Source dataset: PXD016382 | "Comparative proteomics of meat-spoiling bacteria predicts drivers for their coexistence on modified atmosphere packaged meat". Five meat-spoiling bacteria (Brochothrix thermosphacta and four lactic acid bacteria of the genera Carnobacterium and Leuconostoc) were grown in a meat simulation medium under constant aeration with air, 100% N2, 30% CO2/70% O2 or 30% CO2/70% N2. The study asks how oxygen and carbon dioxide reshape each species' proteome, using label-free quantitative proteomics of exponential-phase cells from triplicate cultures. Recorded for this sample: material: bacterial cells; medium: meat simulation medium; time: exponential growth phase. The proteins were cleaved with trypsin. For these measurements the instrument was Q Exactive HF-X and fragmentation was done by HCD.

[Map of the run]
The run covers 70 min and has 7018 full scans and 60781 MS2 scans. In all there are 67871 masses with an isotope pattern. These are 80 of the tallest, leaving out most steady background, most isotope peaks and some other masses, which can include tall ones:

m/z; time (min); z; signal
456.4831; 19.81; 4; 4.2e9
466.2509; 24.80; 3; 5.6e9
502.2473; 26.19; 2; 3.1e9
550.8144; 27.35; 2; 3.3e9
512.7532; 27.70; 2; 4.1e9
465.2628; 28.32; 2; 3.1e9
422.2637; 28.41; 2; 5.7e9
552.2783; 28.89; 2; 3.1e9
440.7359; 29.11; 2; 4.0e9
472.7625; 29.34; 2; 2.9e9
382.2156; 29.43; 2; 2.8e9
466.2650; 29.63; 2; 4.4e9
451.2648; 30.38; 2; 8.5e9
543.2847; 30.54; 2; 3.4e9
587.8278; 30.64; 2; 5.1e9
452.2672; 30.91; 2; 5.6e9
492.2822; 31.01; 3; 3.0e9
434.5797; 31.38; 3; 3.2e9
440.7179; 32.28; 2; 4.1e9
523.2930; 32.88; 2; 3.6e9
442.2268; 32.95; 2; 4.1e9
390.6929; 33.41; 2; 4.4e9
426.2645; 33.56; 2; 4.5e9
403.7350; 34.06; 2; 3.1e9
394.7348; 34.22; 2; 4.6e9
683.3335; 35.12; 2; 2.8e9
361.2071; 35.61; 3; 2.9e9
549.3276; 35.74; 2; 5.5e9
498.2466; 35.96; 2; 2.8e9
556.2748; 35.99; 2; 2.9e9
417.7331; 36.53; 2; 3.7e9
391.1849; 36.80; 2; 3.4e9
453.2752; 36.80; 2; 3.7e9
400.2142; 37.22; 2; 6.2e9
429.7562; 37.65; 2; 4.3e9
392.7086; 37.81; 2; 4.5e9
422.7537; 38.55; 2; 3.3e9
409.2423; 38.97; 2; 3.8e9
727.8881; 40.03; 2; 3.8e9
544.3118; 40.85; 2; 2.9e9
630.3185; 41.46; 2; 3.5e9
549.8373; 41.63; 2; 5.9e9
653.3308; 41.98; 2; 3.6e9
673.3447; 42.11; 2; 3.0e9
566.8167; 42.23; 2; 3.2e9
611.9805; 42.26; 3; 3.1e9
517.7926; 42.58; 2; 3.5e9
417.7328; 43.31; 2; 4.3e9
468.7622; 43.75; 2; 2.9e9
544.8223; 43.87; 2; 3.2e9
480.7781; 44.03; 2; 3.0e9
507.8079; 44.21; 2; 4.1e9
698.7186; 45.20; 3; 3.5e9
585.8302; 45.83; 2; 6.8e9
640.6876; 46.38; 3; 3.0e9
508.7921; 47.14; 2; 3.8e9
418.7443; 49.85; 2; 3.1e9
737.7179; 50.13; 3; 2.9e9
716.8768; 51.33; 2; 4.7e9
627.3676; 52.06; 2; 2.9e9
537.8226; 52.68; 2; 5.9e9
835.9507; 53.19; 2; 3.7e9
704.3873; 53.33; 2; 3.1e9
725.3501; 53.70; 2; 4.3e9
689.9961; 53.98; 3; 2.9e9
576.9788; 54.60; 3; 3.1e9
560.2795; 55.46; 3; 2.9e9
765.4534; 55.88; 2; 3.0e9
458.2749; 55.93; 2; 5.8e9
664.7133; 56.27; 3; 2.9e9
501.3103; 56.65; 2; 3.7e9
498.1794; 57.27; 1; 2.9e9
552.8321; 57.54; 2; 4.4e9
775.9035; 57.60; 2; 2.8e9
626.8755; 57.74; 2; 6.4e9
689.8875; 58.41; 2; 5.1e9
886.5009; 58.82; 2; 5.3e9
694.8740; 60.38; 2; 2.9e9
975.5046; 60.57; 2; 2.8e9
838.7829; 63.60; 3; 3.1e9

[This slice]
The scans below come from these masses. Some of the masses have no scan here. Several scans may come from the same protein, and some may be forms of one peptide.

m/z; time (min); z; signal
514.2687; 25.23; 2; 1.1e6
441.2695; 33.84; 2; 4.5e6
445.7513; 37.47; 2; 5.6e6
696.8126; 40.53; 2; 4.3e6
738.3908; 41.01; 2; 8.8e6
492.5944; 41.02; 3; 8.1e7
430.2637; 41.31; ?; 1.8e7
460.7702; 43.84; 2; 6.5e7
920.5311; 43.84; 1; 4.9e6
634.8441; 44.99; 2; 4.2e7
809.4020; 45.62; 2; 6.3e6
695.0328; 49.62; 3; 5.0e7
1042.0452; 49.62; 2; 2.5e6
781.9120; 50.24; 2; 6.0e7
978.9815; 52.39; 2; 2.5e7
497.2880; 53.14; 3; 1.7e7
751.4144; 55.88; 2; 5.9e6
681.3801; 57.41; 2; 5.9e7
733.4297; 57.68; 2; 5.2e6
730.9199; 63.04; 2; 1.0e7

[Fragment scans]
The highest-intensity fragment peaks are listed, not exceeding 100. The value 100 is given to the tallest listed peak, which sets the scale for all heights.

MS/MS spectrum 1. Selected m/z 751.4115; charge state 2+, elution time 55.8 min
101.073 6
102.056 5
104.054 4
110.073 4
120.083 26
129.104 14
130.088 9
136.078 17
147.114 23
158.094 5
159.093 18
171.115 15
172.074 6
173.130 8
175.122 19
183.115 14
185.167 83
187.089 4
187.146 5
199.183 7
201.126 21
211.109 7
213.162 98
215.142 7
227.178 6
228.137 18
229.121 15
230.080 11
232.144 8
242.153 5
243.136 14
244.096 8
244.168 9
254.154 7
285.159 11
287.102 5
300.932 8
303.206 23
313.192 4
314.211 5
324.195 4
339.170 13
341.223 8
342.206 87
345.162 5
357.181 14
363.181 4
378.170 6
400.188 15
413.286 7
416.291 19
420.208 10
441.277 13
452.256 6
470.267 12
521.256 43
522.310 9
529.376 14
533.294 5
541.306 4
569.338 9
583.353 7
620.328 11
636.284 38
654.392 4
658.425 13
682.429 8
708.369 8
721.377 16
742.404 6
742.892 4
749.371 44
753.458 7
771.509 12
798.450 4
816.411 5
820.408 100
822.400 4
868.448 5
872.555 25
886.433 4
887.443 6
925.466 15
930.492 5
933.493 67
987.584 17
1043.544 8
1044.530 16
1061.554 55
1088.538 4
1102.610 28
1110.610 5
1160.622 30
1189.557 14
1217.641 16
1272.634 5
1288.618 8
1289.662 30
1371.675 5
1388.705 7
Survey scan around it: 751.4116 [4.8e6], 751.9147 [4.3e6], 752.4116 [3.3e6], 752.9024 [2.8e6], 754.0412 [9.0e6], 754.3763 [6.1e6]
Putative peptide: VLEVQLAIDTGMGR
Est. probability: 90%
Fragment matches: 175.122: y1 | 232.144: y2 | 420.208: y4 | 521.256: y5 | 636.284: y6 | 749.371: y7 | 820.408: y8 | 933.493: y9 | 1061.554: y10 | 1160.622: y11 | 1289.662: y12 | 213.162: b2 | 342.206: b3 | 441.277: b4 | 569.338: b5 | 753.458: b7 | 158.094: y1-NH3 | 1043.544: y10-H2O | 1044.530: y10-NH3 | 1272.634: y12-NH3 | 324.195: b3-H2O | 185.167: a2 | 314.211: a3 | 742.404: precursor-H2O^2 | 201.126: internal EV-CO | 211.109: internal EV-H2O | 215.142: internal LE-CO | 228.137: internal VQ | 229.121: internal EV | 242.153: internal QL | 243.136: internal LE | 313.192: internal QLA | 339.170: internal EVQ-H2O | 341.223: internal VQL | 357.181: internal EVQ | 470.267: internal LEVQ | 101.073: Imm-Q | 102.056: Imm-E | 104.054: Imm-M

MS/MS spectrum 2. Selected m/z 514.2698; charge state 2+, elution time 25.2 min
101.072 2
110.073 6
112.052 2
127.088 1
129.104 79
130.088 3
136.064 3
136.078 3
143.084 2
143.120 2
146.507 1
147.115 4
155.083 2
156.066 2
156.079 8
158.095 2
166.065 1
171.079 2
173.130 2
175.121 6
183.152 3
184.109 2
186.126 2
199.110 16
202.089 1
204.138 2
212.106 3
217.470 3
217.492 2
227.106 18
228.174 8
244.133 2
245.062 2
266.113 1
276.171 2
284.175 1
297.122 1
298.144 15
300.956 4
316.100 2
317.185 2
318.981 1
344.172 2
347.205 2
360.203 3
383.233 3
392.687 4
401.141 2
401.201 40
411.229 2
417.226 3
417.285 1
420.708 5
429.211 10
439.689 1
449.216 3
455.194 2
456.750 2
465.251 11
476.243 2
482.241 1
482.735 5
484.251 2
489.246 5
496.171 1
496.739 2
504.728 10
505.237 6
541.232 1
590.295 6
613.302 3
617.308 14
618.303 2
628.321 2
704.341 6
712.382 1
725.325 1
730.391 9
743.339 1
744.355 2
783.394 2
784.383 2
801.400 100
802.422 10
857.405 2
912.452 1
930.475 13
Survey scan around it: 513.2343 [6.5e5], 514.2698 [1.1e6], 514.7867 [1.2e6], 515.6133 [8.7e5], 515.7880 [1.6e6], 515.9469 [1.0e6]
Putative peptide: PEAIQENAR
Est. probability: 99%
Fragment matches: 175.121: y1 | 360.203: y3 | 489.246: y4 | 617.308: y5 | 730.391: y6 | 930.475: y8 | 227.106: b2 | 298.144: b3 | 411.229: b4 | 158.095: y1-NH3 | 712.382: y6-H2O | 199.110: a2 | 383.233: a4 | 101.072: Imm-Q

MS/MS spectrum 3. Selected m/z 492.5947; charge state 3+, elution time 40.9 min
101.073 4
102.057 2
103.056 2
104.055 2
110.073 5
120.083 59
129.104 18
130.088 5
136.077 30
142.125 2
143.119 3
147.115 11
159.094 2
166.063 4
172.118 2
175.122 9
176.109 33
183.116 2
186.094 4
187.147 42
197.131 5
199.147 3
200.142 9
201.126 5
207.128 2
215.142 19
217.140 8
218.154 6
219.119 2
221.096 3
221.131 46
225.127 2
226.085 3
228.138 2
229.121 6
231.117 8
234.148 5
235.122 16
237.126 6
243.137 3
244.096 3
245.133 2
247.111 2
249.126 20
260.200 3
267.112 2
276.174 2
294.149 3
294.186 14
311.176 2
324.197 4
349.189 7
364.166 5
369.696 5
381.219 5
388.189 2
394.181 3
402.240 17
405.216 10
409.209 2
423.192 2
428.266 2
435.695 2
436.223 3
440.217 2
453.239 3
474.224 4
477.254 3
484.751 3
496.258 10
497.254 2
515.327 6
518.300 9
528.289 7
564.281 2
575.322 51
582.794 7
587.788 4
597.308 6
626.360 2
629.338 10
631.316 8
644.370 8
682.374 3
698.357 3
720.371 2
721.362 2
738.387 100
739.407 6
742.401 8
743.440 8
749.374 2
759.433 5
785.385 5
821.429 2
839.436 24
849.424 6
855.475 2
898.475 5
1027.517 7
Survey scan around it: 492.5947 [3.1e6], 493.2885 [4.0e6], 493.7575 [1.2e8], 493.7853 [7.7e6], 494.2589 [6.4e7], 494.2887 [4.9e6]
Putative peptide: TIPHEISTTFSSR
Est. probability: 99%
Fragment matches: 175.122: y1 | 349.189: y3 | 496.258: y4 | 597.308: y5 | 698.357: y6 | 785.385: y7 | 898.475: y8 | 1027.517: y9 | 582.794: y10^2 | 631.316: y11^2 | 215.142: b2 | 197.131: b2-H2O | 294.186: b3-H2O | 187.147: a2 | 738.387: precursor^2 | 364.166: internal PHE | 423.192: internal TFSS | 477.254: internal IPHE | 564.281: internal PHEIS | 102.057: Imm-E | 110.073: Imm-H | 120.083: Imm-F

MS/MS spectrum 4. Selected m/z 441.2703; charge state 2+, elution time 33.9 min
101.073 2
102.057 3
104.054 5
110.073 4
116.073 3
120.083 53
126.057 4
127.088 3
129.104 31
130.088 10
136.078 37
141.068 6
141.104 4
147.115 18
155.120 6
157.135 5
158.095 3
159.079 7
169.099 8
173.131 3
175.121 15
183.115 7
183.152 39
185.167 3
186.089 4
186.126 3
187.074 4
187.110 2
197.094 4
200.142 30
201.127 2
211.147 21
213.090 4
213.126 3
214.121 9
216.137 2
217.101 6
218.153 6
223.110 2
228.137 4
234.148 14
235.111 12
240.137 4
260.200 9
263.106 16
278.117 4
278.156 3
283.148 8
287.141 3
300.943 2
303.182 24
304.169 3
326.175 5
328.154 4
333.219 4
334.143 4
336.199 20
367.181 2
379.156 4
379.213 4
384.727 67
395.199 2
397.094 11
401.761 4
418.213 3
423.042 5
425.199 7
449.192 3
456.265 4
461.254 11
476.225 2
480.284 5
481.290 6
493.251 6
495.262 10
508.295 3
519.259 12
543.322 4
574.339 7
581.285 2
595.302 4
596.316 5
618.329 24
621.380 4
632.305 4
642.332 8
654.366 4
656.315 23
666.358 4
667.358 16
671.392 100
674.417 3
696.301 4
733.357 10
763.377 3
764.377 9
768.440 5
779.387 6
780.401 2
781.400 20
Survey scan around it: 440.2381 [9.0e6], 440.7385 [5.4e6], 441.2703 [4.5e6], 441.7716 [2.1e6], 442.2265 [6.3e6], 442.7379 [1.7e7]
Putative peptide: LPPISQAR
Est. probability: 95%
Fragment matches: 175.121: y1 | 461.254: y4 | 574.339: y5 | 671.392: y6 | 336.199: y6^2 | 768.440: y7 | 384.727: y7^2 | 211.147: b2 | 158.095: y1-NH3 | 654.366: y6-NH3 | 183.152: a2 | 287.141: internal SQA | 101.073: Imm-Q
Probably co-isolated: VNADFVSK, 2+, precursor 440.24. Ions: 147.115: y1 | 214.121: b2 | 234.148: y2 | 333.219: y3 | 480.284: y4 | 666.358: y6 | 733.357: b7 | 780.401: y7

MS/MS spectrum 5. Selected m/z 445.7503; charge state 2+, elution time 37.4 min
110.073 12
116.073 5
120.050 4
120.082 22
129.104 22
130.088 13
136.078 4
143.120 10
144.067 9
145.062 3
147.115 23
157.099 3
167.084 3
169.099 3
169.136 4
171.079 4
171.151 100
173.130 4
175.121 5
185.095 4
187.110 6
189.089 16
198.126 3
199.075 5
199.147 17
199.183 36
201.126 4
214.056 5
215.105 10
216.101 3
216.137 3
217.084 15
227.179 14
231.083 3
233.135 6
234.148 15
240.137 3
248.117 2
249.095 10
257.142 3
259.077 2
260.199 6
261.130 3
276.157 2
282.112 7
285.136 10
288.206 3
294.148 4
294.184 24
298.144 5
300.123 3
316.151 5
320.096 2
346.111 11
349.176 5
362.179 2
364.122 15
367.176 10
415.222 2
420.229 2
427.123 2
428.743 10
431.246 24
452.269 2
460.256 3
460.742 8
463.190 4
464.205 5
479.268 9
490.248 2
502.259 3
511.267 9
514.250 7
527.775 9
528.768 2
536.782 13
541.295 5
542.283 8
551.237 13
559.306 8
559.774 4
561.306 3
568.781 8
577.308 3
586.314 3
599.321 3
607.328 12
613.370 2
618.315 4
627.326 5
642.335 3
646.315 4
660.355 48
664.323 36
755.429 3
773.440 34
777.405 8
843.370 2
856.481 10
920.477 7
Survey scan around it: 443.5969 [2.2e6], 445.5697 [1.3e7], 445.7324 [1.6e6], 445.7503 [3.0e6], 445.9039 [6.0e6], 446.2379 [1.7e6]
Putative peptide: LLLSDDSK
Est. probability: 99%
Fragment matches: 147.115: y1 | 234.148: y2 | 349.176: y3 | 464.205: y4 | 551.237: y5 | 664.323: y6 | 777.405: y7 | 227.179: b2 | 129.104: y1-H2O | 130.088: y1-NH3 | 216.137: y2-H2O | 646.315: y6-H2O | 199.183: a2

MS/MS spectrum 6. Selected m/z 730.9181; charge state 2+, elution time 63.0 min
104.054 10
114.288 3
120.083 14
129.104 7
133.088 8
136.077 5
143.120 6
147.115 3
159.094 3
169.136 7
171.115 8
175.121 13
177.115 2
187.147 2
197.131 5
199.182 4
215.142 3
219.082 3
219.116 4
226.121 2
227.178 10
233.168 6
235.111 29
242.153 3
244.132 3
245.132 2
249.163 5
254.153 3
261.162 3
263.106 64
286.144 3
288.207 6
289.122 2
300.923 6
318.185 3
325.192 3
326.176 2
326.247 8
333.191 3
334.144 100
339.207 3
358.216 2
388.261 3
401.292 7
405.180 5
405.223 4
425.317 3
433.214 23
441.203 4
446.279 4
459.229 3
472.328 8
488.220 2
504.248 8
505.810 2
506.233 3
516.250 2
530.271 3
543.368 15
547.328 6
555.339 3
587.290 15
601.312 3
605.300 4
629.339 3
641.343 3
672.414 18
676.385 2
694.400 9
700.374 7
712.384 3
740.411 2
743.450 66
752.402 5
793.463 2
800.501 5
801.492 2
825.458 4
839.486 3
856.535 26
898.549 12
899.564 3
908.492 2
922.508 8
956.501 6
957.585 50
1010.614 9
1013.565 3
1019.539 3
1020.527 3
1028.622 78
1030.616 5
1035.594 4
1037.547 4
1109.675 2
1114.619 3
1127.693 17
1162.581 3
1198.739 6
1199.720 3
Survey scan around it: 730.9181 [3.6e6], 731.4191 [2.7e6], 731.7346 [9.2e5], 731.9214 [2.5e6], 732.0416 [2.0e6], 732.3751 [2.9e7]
Putative peptide: DFAVATIAEAAILR
Est. probability: 99%
Fragment matches: 175.121: y1 | 288.207: y2 | 401.292: y3 | 472.328: y4 | 543.368: y5 | 672.414: y6 | 743.450: y7 | 856.535: y8 | 957.585: y9 | 1028.622: y10 | 1127.693: y11 | 1198.739: y12 | 263.106: b2 | 334.144: b3 | 433.214: b4 | 504.248: b5 | 605.300: b6 | 1010.614: y10-H2O | 505.810: y10-H2O^2 | 1109.675: y11-H2O | 555.339: y11-H2O^2 | 587.290: b6-H2O | 700.374: b7-H2O | 235.111: a2 | 143.120: internal AV-CO | 171.115: internal AV | 187.147: internal TI-CO | 197.131: internal TI-H2O | 199.182: internal IL-CO | 215.142: internal TI | 219.116: internal FA | 227.178: internal IL | 242.153: internal AVA | 318.185: internal FAV | 120.083: Imm-F

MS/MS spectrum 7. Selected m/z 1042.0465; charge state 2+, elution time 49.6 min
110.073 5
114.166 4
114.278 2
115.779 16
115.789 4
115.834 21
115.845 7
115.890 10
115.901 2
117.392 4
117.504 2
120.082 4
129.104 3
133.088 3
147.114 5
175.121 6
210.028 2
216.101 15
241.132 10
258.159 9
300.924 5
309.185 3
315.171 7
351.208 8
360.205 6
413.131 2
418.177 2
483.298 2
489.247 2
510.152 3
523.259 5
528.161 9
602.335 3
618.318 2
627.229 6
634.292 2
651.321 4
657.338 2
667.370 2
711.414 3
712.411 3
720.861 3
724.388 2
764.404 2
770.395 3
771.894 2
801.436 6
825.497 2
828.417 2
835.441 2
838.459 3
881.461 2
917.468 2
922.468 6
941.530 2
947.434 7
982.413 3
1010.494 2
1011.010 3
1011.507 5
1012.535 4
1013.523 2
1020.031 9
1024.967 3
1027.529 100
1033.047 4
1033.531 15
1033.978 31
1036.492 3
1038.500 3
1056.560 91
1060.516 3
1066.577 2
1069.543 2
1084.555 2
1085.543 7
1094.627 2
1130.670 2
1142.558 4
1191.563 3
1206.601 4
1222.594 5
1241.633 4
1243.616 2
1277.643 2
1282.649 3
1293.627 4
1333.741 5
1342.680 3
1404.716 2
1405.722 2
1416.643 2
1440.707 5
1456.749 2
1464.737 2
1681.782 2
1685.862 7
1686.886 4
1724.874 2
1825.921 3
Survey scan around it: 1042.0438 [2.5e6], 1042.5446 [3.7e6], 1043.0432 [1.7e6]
Against scan 2, this peptide measures about 1055.55 Da heavier. The peaks in common include scan 2's y1, y3 and y4. Moved by the same mass: scan 2's b2 to 1282.649 (b11 here).
Putative peptide: TRPSWITVDPEAIQENAR
Est. probability: 98%
Fragment matches: 175.121: y1 | 360.205: y3 | 489.247: y4 | 801.436: y7 | 1027.529: y9 | 1142.558: y10 | 1241.633: y11 | 1342.680: y12 | 1825.921: y16 | 258.159: b2 | 941.530: b8 | 1056.560: b9 | 1282.649: b11 | 1010.494: y9-NH3 | 241.132: b2-NH3 | 724.388: b6-NH3 | 1033.047: precursor-H2O^2 | 1033.531: precursor-NH3^2

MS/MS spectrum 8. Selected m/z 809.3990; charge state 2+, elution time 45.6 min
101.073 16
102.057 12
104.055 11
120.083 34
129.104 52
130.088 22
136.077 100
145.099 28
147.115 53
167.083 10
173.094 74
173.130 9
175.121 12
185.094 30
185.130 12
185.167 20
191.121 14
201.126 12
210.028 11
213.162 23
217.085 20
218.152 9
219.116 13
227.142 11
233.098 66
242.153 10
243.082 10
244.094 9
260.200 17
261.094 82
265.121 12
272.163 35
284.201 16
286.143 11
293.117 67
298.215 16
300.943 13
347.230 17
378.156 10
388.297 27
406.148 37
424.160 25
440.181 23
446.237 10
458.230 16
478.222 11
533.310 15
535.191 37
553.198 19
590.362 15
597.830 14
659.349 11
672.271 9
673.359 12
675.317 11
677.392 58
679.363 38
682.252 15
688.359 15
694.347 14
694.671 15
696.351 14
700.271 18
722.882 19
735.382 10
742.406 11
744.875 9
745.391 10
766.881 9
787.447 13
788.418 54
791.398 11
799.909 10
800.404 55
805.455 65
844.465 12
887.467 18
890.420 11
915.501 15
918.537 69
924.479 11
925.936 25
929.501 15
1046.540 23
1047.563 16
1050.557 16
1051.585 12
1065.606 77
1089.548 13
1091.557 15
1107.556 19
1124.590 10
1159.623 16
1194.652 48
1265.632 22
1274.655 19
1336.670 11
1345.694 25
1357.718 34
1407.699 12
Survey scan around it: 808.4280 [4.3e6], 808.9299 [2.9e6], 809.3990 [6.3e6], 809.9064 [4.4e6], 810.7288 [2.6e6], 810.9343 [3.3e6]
Putative peptide: EMYEFIQSSDKLK
Est. probability: 90%
Fragment matches: 147.115: y1 | 260.200: y2 | 388.297: y3 | 590.362: y5 | 677.392: y6 | 805.455: y7 | 918.537: y8 | 1065.606: y9 | 533.310: y9^2 | 1194.652: y10 | 597.830: y10^2 | 1357.718: y11 | 679.363: y11^2 | 261.094: b2 | 424.160: b3 | 553.198: b4 | 700.271: b5 | 129.104: y1-H2O | 130.088: y1-NH3 | 787.447: y7-H2O | 788.418: y7-NH3 | 243.082: b2-H2O | 406.148: b3-H2O | 535.191: b4-H2O | 102.057: a1 | 233.098: a2 | 800.404: precursor-H2O^2 | 242.153: internal IQ | 265.121: internal YE-CO | 293.117: internal YE | 101.073: Imm-Q | 104.055: Imm-M | 120.083: Imm-F | 136.077: Imm-Y

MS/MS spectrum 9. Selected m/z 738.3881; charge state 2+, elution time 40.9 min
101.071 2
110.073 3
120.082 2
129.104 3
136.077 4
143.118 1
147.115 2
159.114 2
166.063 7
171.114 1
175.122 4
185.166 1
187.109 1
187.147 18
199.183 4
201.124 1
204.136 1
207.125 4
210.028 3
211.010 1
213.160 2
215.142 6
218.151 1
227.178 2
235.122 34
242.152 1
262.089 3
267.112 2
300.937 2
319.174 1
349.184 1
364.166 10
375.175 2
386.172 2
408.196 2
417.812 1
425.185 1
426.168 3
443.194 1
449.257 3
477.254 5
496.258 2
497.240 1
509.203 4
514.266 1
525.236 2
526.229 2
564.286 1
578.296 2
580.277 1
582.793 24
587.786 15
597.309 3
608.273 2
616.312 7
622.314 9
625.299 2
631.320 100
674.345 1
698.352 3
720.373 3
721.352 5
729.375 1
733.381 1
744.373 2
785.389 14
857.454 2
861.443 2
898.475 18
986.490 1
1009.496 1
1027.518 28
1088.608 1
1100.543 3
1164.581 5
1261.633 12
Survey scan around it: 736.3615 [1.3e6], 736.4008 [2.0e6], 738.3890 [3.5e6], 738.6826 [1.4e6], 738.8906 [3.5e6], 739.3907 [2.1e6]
The same neutral mass as scan 3, in a different charge state and at about the same time. The peaks in common include scan 3's y4, y5, y6, y7, y8, y9, y10^2 and y11^2.
Putative peptide: TIPHEISTTFSSR
Est. probability: 99%
Fragment matches: 175.122: y1 | 349.184: y3 | 496.258: y4 | 597.309: y5 | 698.352: y6 | 785.389: y7 | 898.475: y8 | 1027.518: y9 | 514.266: y9^2 | 1164.581: y10 | 582.793: y10^2 | 1261.633: y11 | 631.320: y11^2 | 215.142: b2 | 449.257: b4 | 578.296: b5 | 580.277: y5-NH3 | 622.314: y11-H2O^2 | 187.147: a2 | 729.375: precursor-H2O^2 | 201.124: internal IS | 207.125: internal PH-CO | 235.122: internal PH | 267.112: internal HE | 364.166: internal PHE | 477.254: internal IPHE | 564.286: internal PHEIS | 110.073: Imm-H | 120.082: Imm-F

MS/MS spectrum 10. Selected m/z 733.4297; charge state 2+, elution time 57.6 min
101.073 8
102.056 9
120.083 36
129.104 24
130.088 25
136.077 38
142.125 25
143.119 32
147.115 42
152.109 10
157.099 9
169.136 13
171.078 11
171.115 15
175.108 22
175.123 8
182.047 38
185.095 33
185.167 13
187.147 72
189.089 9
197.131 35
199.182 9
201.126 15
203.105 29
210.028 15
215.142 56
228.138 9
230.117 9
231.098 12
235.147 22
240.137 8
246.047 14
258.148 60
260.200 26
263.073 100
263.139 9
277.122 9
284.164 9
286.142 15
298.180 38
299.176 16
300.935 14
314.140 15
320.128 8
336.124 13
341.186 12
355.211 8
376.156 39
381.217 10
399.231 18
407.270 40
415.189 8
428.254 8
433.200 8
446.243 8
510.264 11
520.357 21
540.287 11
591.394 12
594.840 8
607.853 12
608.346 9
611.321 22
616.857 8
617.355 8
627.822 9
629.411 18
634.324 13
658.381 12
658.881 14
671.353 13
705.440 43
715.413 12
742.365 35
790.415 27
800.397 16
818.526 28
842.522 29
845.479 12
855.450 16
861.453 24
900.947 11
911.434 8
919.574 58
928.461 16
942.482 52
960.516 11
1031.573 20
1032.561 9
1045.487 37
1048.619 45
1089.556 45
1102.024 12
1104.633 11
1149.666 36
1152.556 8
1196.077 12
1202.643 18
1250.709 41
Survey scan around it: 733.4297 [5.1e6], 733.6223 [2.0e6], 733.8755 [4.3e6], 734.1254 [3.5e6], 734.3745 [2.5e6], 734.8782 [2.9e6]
Putative peptide: LTTTETINALFIK isolated at M+1
Est. probability: 99%
Fragment matches: 147.115: y1 | 260.200: y2 | 407.270: y3 | 520.357: y4 | 591.394: y5 | 705.440: y6 | 818.526: y7 | 919.574: y8 | 1048.619: y9 | 1149.666: y10 | 1250.709: y11 | 215.142: b2 | 129.104: y1-H2O | 130.088: y1-NH3 | 616.857: y11-H2O^2 | 197.131: b2-H2O | 298.180: b3-H2O | 399.231: b4-H2O | 187.147: a2 | 299.176: internal INA | 433.200: internal TTTE | 446.243: internal NALF | 102.056: Imm-E | 120.083: Imm-F | 617.355: y11-H2O^2 isotope

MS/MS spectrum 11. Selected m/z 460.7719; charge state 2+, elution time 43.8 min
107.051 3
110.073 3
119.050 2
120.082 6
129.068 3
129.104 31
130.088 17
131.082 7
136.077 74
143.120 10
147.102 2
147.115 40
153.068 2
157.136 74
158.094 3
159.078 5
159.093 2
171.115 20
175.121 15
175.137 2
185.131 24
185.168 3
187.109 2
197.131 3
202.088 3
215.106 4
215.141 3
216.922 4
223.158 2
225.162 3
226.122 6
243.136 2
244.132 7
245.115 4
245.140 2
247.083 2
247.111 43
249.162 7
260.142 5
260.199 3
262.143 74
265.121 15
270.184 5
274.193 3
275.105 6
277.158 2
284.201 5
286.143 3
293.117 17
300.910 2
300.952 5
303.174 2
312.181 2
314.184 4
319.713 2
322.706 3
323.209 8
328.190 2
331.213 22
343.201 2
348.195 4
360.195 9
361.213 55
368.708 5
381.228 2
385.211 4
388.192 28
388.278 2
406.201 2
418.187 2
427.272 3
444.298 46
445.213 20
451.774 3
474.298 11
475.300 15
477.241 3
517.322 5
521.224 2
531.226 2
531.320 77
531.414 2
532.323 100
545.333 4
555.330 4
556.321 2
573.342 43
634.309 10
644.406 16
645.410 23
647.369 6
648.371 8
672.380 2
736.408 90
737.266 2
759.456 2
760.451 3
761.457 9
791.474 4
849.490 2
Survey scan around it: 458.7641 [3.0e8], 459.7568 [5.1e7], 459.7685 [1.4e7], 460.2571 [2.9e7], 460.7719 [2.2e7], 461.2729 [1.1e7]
Putative peptide: ALYEIGVR
Est. probability: 99%
Fragment matches: 175.121: y1 | 274.193: y2 | 331.213: y3 | 444.298: y4 | 573.342: y5 | 736.408: y6 | 368.708: y6^2 | 849.490: y7 | 185.131: b2 | 348.195: b3 | 477.241: b4 | 158.094: y1-NH3 | 314.184: y3-NH3 | 427.272: y4-NH3 | 555.330: y5-H2O | 556.321: y5-NH3 | 360.195: y6-NH3^2 | 157.136: a2 | 270.184: internal IGV | 388.192: internal LYE-H2O | 406.201: internal LYE | 136.077: Imm-Y

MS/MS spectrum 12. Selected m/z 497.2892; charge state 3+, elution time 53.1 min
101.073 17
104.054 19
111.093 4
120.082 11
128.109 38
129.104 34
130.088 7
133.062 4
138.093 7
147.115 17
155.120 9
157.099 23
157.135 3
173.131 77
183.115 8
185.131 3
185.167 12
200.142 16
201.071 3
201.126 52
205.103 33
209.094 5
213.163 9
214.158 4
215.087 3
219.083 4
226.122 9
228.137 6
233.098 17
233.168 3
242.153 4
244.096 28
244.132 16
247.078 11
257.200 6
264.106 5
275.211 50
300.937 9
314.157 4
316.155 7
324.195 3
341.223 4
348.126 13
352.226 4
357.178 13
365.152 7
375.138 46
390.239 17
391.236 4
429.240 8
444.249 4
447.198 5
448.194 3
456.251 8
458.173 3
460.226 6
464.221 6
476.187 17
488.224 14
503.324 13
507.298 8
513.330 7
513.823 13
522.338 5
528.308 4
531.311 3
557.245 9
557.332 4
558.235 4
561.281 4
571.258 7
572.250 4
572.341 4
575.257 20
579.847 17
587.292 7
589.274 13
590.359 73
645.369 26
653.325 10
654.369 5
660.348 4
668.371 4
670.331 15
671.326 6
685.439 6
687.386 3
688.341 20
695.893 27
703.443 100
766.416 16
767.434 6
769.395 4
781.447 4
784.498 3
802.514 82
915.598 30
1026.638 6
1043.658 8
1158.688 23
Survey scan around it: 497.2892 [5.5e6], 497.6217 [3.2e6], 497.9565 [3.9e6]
Putative peptide: VTMDQIVISLDKK
Est. probability: 99%
Fragment matches: 147.115: y1 | 275.211: y2 | 390.239: y3 | 503.324: y4 | 590.359: y5 | 703.443: y6 | 352.226: y6^2 | 802.514: y7 | 915.598: y8 | 1043.658: y9 | 522.338: y9^2 | 1158.688: y10 | 579.847: y10^2 | 645.369: y11^2 | 695.893: y12^2 | 201.126: b2 | 447.198: b4 | 575.257: b5 | 688.341: b6 | 129.104: y1-H2O | 130.088: y1-NH3 | 257.200: y2-H2O | 572.341: y5-H2O | 685.439: y6-H2O | 784.498: y7-H2O | 1026.638: y9-NH3 | 513.330: y9-H2O^2 | 513.823: y9-NH3^2 | 687.386: y12-NH3^2 | 183.115: b2-H2O | 314.157: b3-H2O | 557.245: b5-H2O | 558.235: b5-NH3 | 670.331: b6-H2O | 769.395: b7-H2O | 173.131: a2 | 660.348: a6 | 185.167: internal IV-CO | 205.103: internal TM-CO | 213.163: internal IV | 214.158: internal QI-CO | 215.087: internal TM-H2O | 219.083: internal MD-CO | 233.098: internal TM | 242.153: internal QI | 244.096: internal DQ | 244.132: internal DK | 247.078: internal MD | 316.155: internal SLD | 341.223: internal QIV | 348.126: internal TMD | 375.138: internal MDQ | 429.240: internal ISLD | 444.249: internal SLDK | 456.251: internal DQIV | 476.187: internal TMDQ | 488.224: internal MDQI | 101.073: Imm-Q | 104.054: Imm-M

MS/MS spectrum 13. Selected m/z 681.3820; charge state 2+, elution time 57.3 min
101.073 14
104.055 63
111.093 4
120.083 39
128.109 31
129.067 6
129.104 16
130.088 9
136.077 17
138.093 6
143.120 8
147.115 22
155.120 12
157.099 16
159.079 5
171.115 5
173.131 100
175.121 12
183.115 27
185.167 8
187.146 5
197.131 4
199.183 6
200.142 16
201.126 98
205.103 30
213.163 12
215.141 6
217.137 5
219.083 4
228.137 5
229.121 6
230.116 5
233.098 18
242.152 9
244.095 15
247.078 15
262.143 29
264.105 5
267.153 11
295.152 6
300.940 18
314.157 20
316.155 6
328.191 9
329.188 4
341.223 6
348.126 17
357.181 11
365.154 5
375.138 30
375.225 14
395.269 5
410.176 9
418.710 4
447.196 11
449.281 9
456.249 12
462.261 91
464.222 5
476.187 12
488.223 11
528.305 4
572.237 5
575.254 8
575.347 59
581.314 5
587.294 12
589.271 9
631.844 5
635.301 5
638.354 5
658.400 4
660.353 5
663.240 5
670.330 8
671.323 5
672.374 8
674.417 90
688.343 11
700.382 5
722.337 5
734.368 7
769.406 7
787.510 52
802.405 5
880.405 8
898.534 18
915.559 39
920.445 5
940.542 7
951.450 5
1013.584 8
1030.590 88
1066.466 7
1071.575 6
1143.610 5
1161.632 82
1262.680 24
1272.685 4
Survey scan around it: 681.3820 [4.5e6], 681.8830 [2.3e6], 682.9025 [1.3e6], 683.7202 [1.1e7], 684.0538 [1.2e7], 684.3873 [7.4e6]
Relative to scan 12, the neutral mass is about 128.10 Da lighter. The peaks in common include scan 12's b2, b4, b5, b6 and y1. Shifted by that mass: that scan's y3 to 262.143 (y2 here), y4 to 375.225 (y3 here), y5 to 462.261 (y4 here), y6 to 575.347 (y5 here), y7 to 674.417 (y6 here).
Putative peptide: VTMDQIVISLDK
Est. probability: 99%
Fragment matches: 147.115: y1 | 262.143: y2 | 375.225: y3 | 462.261: y4 | 575.347: y5 | 674.417: y6 | 787.510: y7 | 915.559: y8 | 1030.590: y9 | 1161.632: y10 | 581.314: y10^2 | 1262.680: y11 | 631.844: y11^2 | 201.126: b2 | 447.196: b4 | 575.254: b5 | 688.343: b6 | 129.104: y1-H2O | 130.088: y1-NH3 | 898.534: y8-NH3 | 449.281: y8-H2O^2 | 183.115: b2-H2O | 314.157: b3-H2O | 670.330: b6-H2O | 769.406: b7-H2O | 173.131: a2 | 672.374: precursor-H2O^2 | 185.167: internal IV-CO | 205.103: internal TM-CO | 213.163: internal IV | 219.083: internal MD-CO | 229.121: internal LD | 233.098: internal TM | 242.152: internal QI | 244.095: internal DQ | 247.078: internal MD | 316.155: internal SLD | 341.223: internal QIV | 348.126: internal TMD | 357.181: internal DQI | 375.138: internal MDQ | 456.249: internal DQIV | 476.187: internal TMDQ | 488.223: internal MDQI | 101.073: Imm-Q | 104.055: Imm-M

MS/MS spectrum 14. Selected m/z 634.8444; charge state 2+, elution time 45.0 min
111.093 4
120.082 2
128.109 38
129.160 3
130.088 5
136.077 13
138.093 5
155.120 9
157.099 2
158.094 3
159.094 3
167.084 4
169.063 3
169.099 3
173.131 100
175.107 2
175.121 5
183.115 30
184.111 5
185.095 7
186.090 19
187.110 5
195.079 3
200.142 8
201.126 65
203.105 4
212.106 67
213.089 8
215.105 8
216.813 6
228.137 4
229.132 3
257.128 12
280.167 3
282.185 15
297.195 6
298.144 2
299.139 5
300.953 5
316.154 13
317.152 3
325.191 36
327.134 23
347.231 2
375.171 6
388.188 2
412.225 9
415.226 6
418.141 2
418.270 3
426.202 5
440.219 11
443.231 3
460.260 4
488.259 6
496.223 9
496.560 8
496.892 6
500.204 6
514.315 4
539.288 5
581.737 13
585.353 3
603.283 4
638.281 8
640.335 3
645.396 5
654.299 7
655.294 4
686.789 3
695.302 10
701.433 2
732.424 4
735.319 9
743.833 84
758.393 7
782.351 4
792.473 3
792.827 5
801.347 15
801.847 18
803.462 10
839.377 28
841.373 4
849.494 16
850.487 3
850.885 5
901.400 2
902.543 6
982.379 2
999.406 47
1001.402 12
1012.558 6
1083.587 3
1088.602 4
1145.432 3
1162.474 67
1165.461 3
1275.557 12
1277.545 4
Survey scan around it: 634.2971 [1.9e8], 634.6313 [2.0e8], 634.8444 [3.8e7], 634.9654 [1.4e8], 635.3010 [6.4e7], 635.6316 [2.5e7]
Putative peptide: ANAYGFGAVATVK
Est. probability: 90%
Fragment matches: 347.231: y3 | 418.270: y4 | 645.396: y7 | 792.473: y8 | 849.494: y9 | 1012.558: y10 | 1083.587: y11 | 186.090: b2 | 257.128: b3 | 130.088: y1-NH3 | 169.063: b2-NH3 | 735.319: b8-NH3 | 158.094: a2 | 229.132: a3 | 120.082: Imm-F | 136.077: Imm-Y
Probably co-isolated: TTNAPDNTWVAFAPNKR, 3+, precursor 635.00. Ions: 175.121: y1 | 203.105: b2 | 317.152: b3 | 388.188: b4 | 514.315: y4 | 585.353: y5 | 732.424: y6 | 803.462: y7

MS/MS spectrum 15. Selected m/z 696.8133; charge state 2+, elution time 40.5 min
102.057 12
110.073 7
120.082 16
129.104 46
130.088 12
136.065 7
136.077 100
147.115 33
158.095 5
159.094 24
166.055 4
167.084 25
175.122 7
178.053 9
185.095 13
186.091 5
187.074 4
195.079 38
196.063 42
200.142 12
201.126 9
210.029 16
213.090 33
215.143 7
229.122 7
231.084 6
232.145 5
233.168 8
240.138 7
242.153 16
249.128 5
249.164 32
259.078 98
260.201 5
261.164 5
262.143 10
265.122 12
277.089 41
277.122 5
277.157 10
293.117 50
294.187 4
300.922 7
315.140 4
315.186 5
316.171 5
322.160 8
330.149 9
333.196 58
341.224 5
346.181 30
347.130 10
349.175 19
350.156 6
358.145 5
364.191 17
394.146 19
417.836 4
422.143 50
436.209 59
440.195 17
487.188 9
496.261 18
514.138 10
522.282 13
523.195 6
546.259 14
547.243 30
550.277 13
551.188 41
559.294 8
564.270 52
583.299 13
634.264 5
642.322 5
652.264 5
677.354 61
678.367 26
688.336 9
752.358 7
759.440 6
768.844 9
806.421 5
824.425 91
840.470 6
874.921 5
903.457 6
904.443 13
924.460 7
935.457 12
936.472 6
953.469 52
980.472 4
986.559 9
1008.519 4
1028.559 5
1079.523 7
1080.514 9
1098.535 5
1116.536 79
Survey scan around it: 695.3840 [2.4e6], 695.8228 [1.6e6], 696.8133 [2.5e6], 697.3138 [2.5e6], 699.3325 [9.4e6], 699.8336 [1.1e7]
Putative peptide: EM[Oxidation]YEFIQSSDK
Est. probability: 99%
Fragment matches: 147.115: y1 | 262.143: y2 | 349.175: y3 | 436.209: y4 | 564.270: y5 | 677.354: y6 | 824.425: y7 | 953.469: y8 | 1116.536: y9 | 277.089: b2 | 129.104: y1-H2O | 130.088: y1-NH3 | 546.259: y5-H2O | 547.243: y5-NH3 | 806.421: y7-H2O | 935.457: y8-H2O | 213.090: b2-CH4SO | 259.078: b2-H2O | 422.143: b3-H2O | 551.188: b4-H2O | 102.057: a1 | 233.168: internal FI-CO | 242.153: internal IQ | 249.128: internal EF-CO | 261.164: internal FI | 265.122: internal YE-CO | 277.122: internal EF | 293.117: internal YE | 120.082: Imm-F | 136.077: Imm-Y

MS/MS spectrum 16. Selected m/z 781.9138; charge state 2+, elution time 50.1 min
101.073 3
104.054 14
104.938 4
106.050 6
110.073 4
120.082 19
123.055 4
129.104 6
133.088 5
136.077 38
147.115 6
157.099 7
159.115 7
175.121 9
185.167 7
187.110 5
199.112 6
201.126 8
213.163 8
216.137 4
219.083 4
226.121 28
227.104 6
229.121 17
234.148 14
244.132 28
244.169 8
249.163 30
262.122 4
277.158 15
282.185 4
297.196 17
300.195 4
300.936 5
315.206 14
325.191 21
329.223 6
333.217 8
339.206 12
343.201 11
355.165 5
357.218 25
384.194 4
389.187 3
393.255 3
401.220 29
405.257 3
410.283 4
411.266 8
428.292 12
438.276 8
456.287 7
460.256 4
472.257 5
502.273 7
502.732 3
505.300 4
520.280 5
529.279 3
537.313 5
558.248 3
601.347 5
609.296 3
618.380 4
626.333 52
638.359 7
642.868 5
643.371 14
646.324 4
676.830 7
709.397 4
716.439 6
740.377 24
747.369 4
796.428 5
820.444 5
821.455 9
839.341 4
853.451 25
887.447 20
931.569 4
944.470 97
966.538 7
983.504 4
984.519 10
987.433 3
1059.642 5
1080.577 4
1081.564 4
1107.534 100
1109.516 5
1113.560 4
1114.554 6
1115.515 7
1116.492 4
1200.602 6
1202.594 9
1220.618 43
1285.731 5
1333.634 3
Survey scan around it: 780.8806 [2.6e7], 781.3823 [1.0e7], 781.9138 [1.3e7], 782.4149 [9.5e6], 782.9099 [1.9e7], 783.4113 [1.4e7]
Putative peptide: VGSVLYGFNPGAPER
Est. probability: 99%
Fragment matches: 175.121: y1 | 401.220: y3 | 472.257: y4 | 529.279: y5 | 626.333: y6 | 740.377: y7 | 887.447: y8 | 944.470: y9 | 1107.534: y10 | 1220.618: y11 | 157.099: b2 | 244.132: b3 | 343.201: b4 | 456.287: b5 | 384.194: y3-NH3 | 226.121: b3-H2O | 325.191: b4-H2O | 438.276: b5-H2O | 601.347: b6-H2O | 129.104: a2 | 216.137: a3 | 315.206: a4 | 428.292: a5 | 159.115: internal SV-CO | 185.167: internal VL-CO | 187.110: internal SV | 199.112: internal PE-CO | 213.163: internal VL | 227.104: internal PE | 249.163: internal LY-CO | 262.122: internal FN | 277.158: internal LY | 282.185: internal SVL-H2O | 300.195: internal SVL | 355.165: internal GAPE | 357.218: internal GSVL | 120.082: Imm-F | 136.077: Imm-Y

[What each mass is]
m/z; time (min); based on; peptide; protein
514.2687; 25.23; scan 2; PEAIQENAR; alr
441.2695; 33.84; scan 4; LPPISQAR; Response regulator transcription factor (A0A9Q3SXI2)
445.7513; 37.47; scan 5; LLLSDDSK; Response regulator transcription factor (A0A9Q3SXI2)
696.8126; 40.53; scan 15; EM[Oxidation]YEFIQSSDK; alr
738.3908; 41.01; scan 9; TIPHEISTTFSSR; alr
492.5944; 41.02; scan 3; TIPHEISTTFSSR; alr
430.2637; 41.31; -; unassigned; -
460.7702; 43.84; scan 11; ALYEIGVR; alr
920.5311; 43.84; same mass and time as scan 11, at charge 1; ALYEIGVR; alr
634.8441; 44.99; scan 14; ANAYGFGAVATVK; alr
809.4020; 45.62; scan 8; EMYEFIQSSDKLK; alr
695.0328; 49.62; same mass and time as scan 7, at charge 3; TRPSWITVDPEAIQENAR; alr
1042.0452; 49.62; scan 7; TRPSWITVDPEAIQENAR; alr
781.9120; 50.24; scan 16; VGSVLYGFNPGAPER; alr
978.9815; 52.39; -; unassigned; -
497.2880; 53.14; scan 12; VTMDQIVISLDKK; alr
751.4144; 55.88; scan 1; VLEVQLAIDTGMGR; alr
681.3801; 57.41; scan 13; VTMDQIVISLDK; alr
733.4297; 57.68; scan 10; LTTTETINALFIK isolated at M+1; Response regulator transcription factor (A0A9Q3SXI2)
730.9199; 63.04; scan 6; DFAVATIAEAAILR; a variant or close relative of alr

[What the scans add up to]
- Scans 1, 2, 3, 6, 7, 8, 9, 11, 12, 13, 14, 15 and 16: 12 peptides of Alanine racemase (alr, A0AB35FXI2) or of its close relatives.
- Scans 4, 5 and 10: 3 peptides of Response regulator transcription factor (KIJ12_05880, A0A9Q3SXI2). These scans cover residues 165-185 and 227-234 of its 249 residues.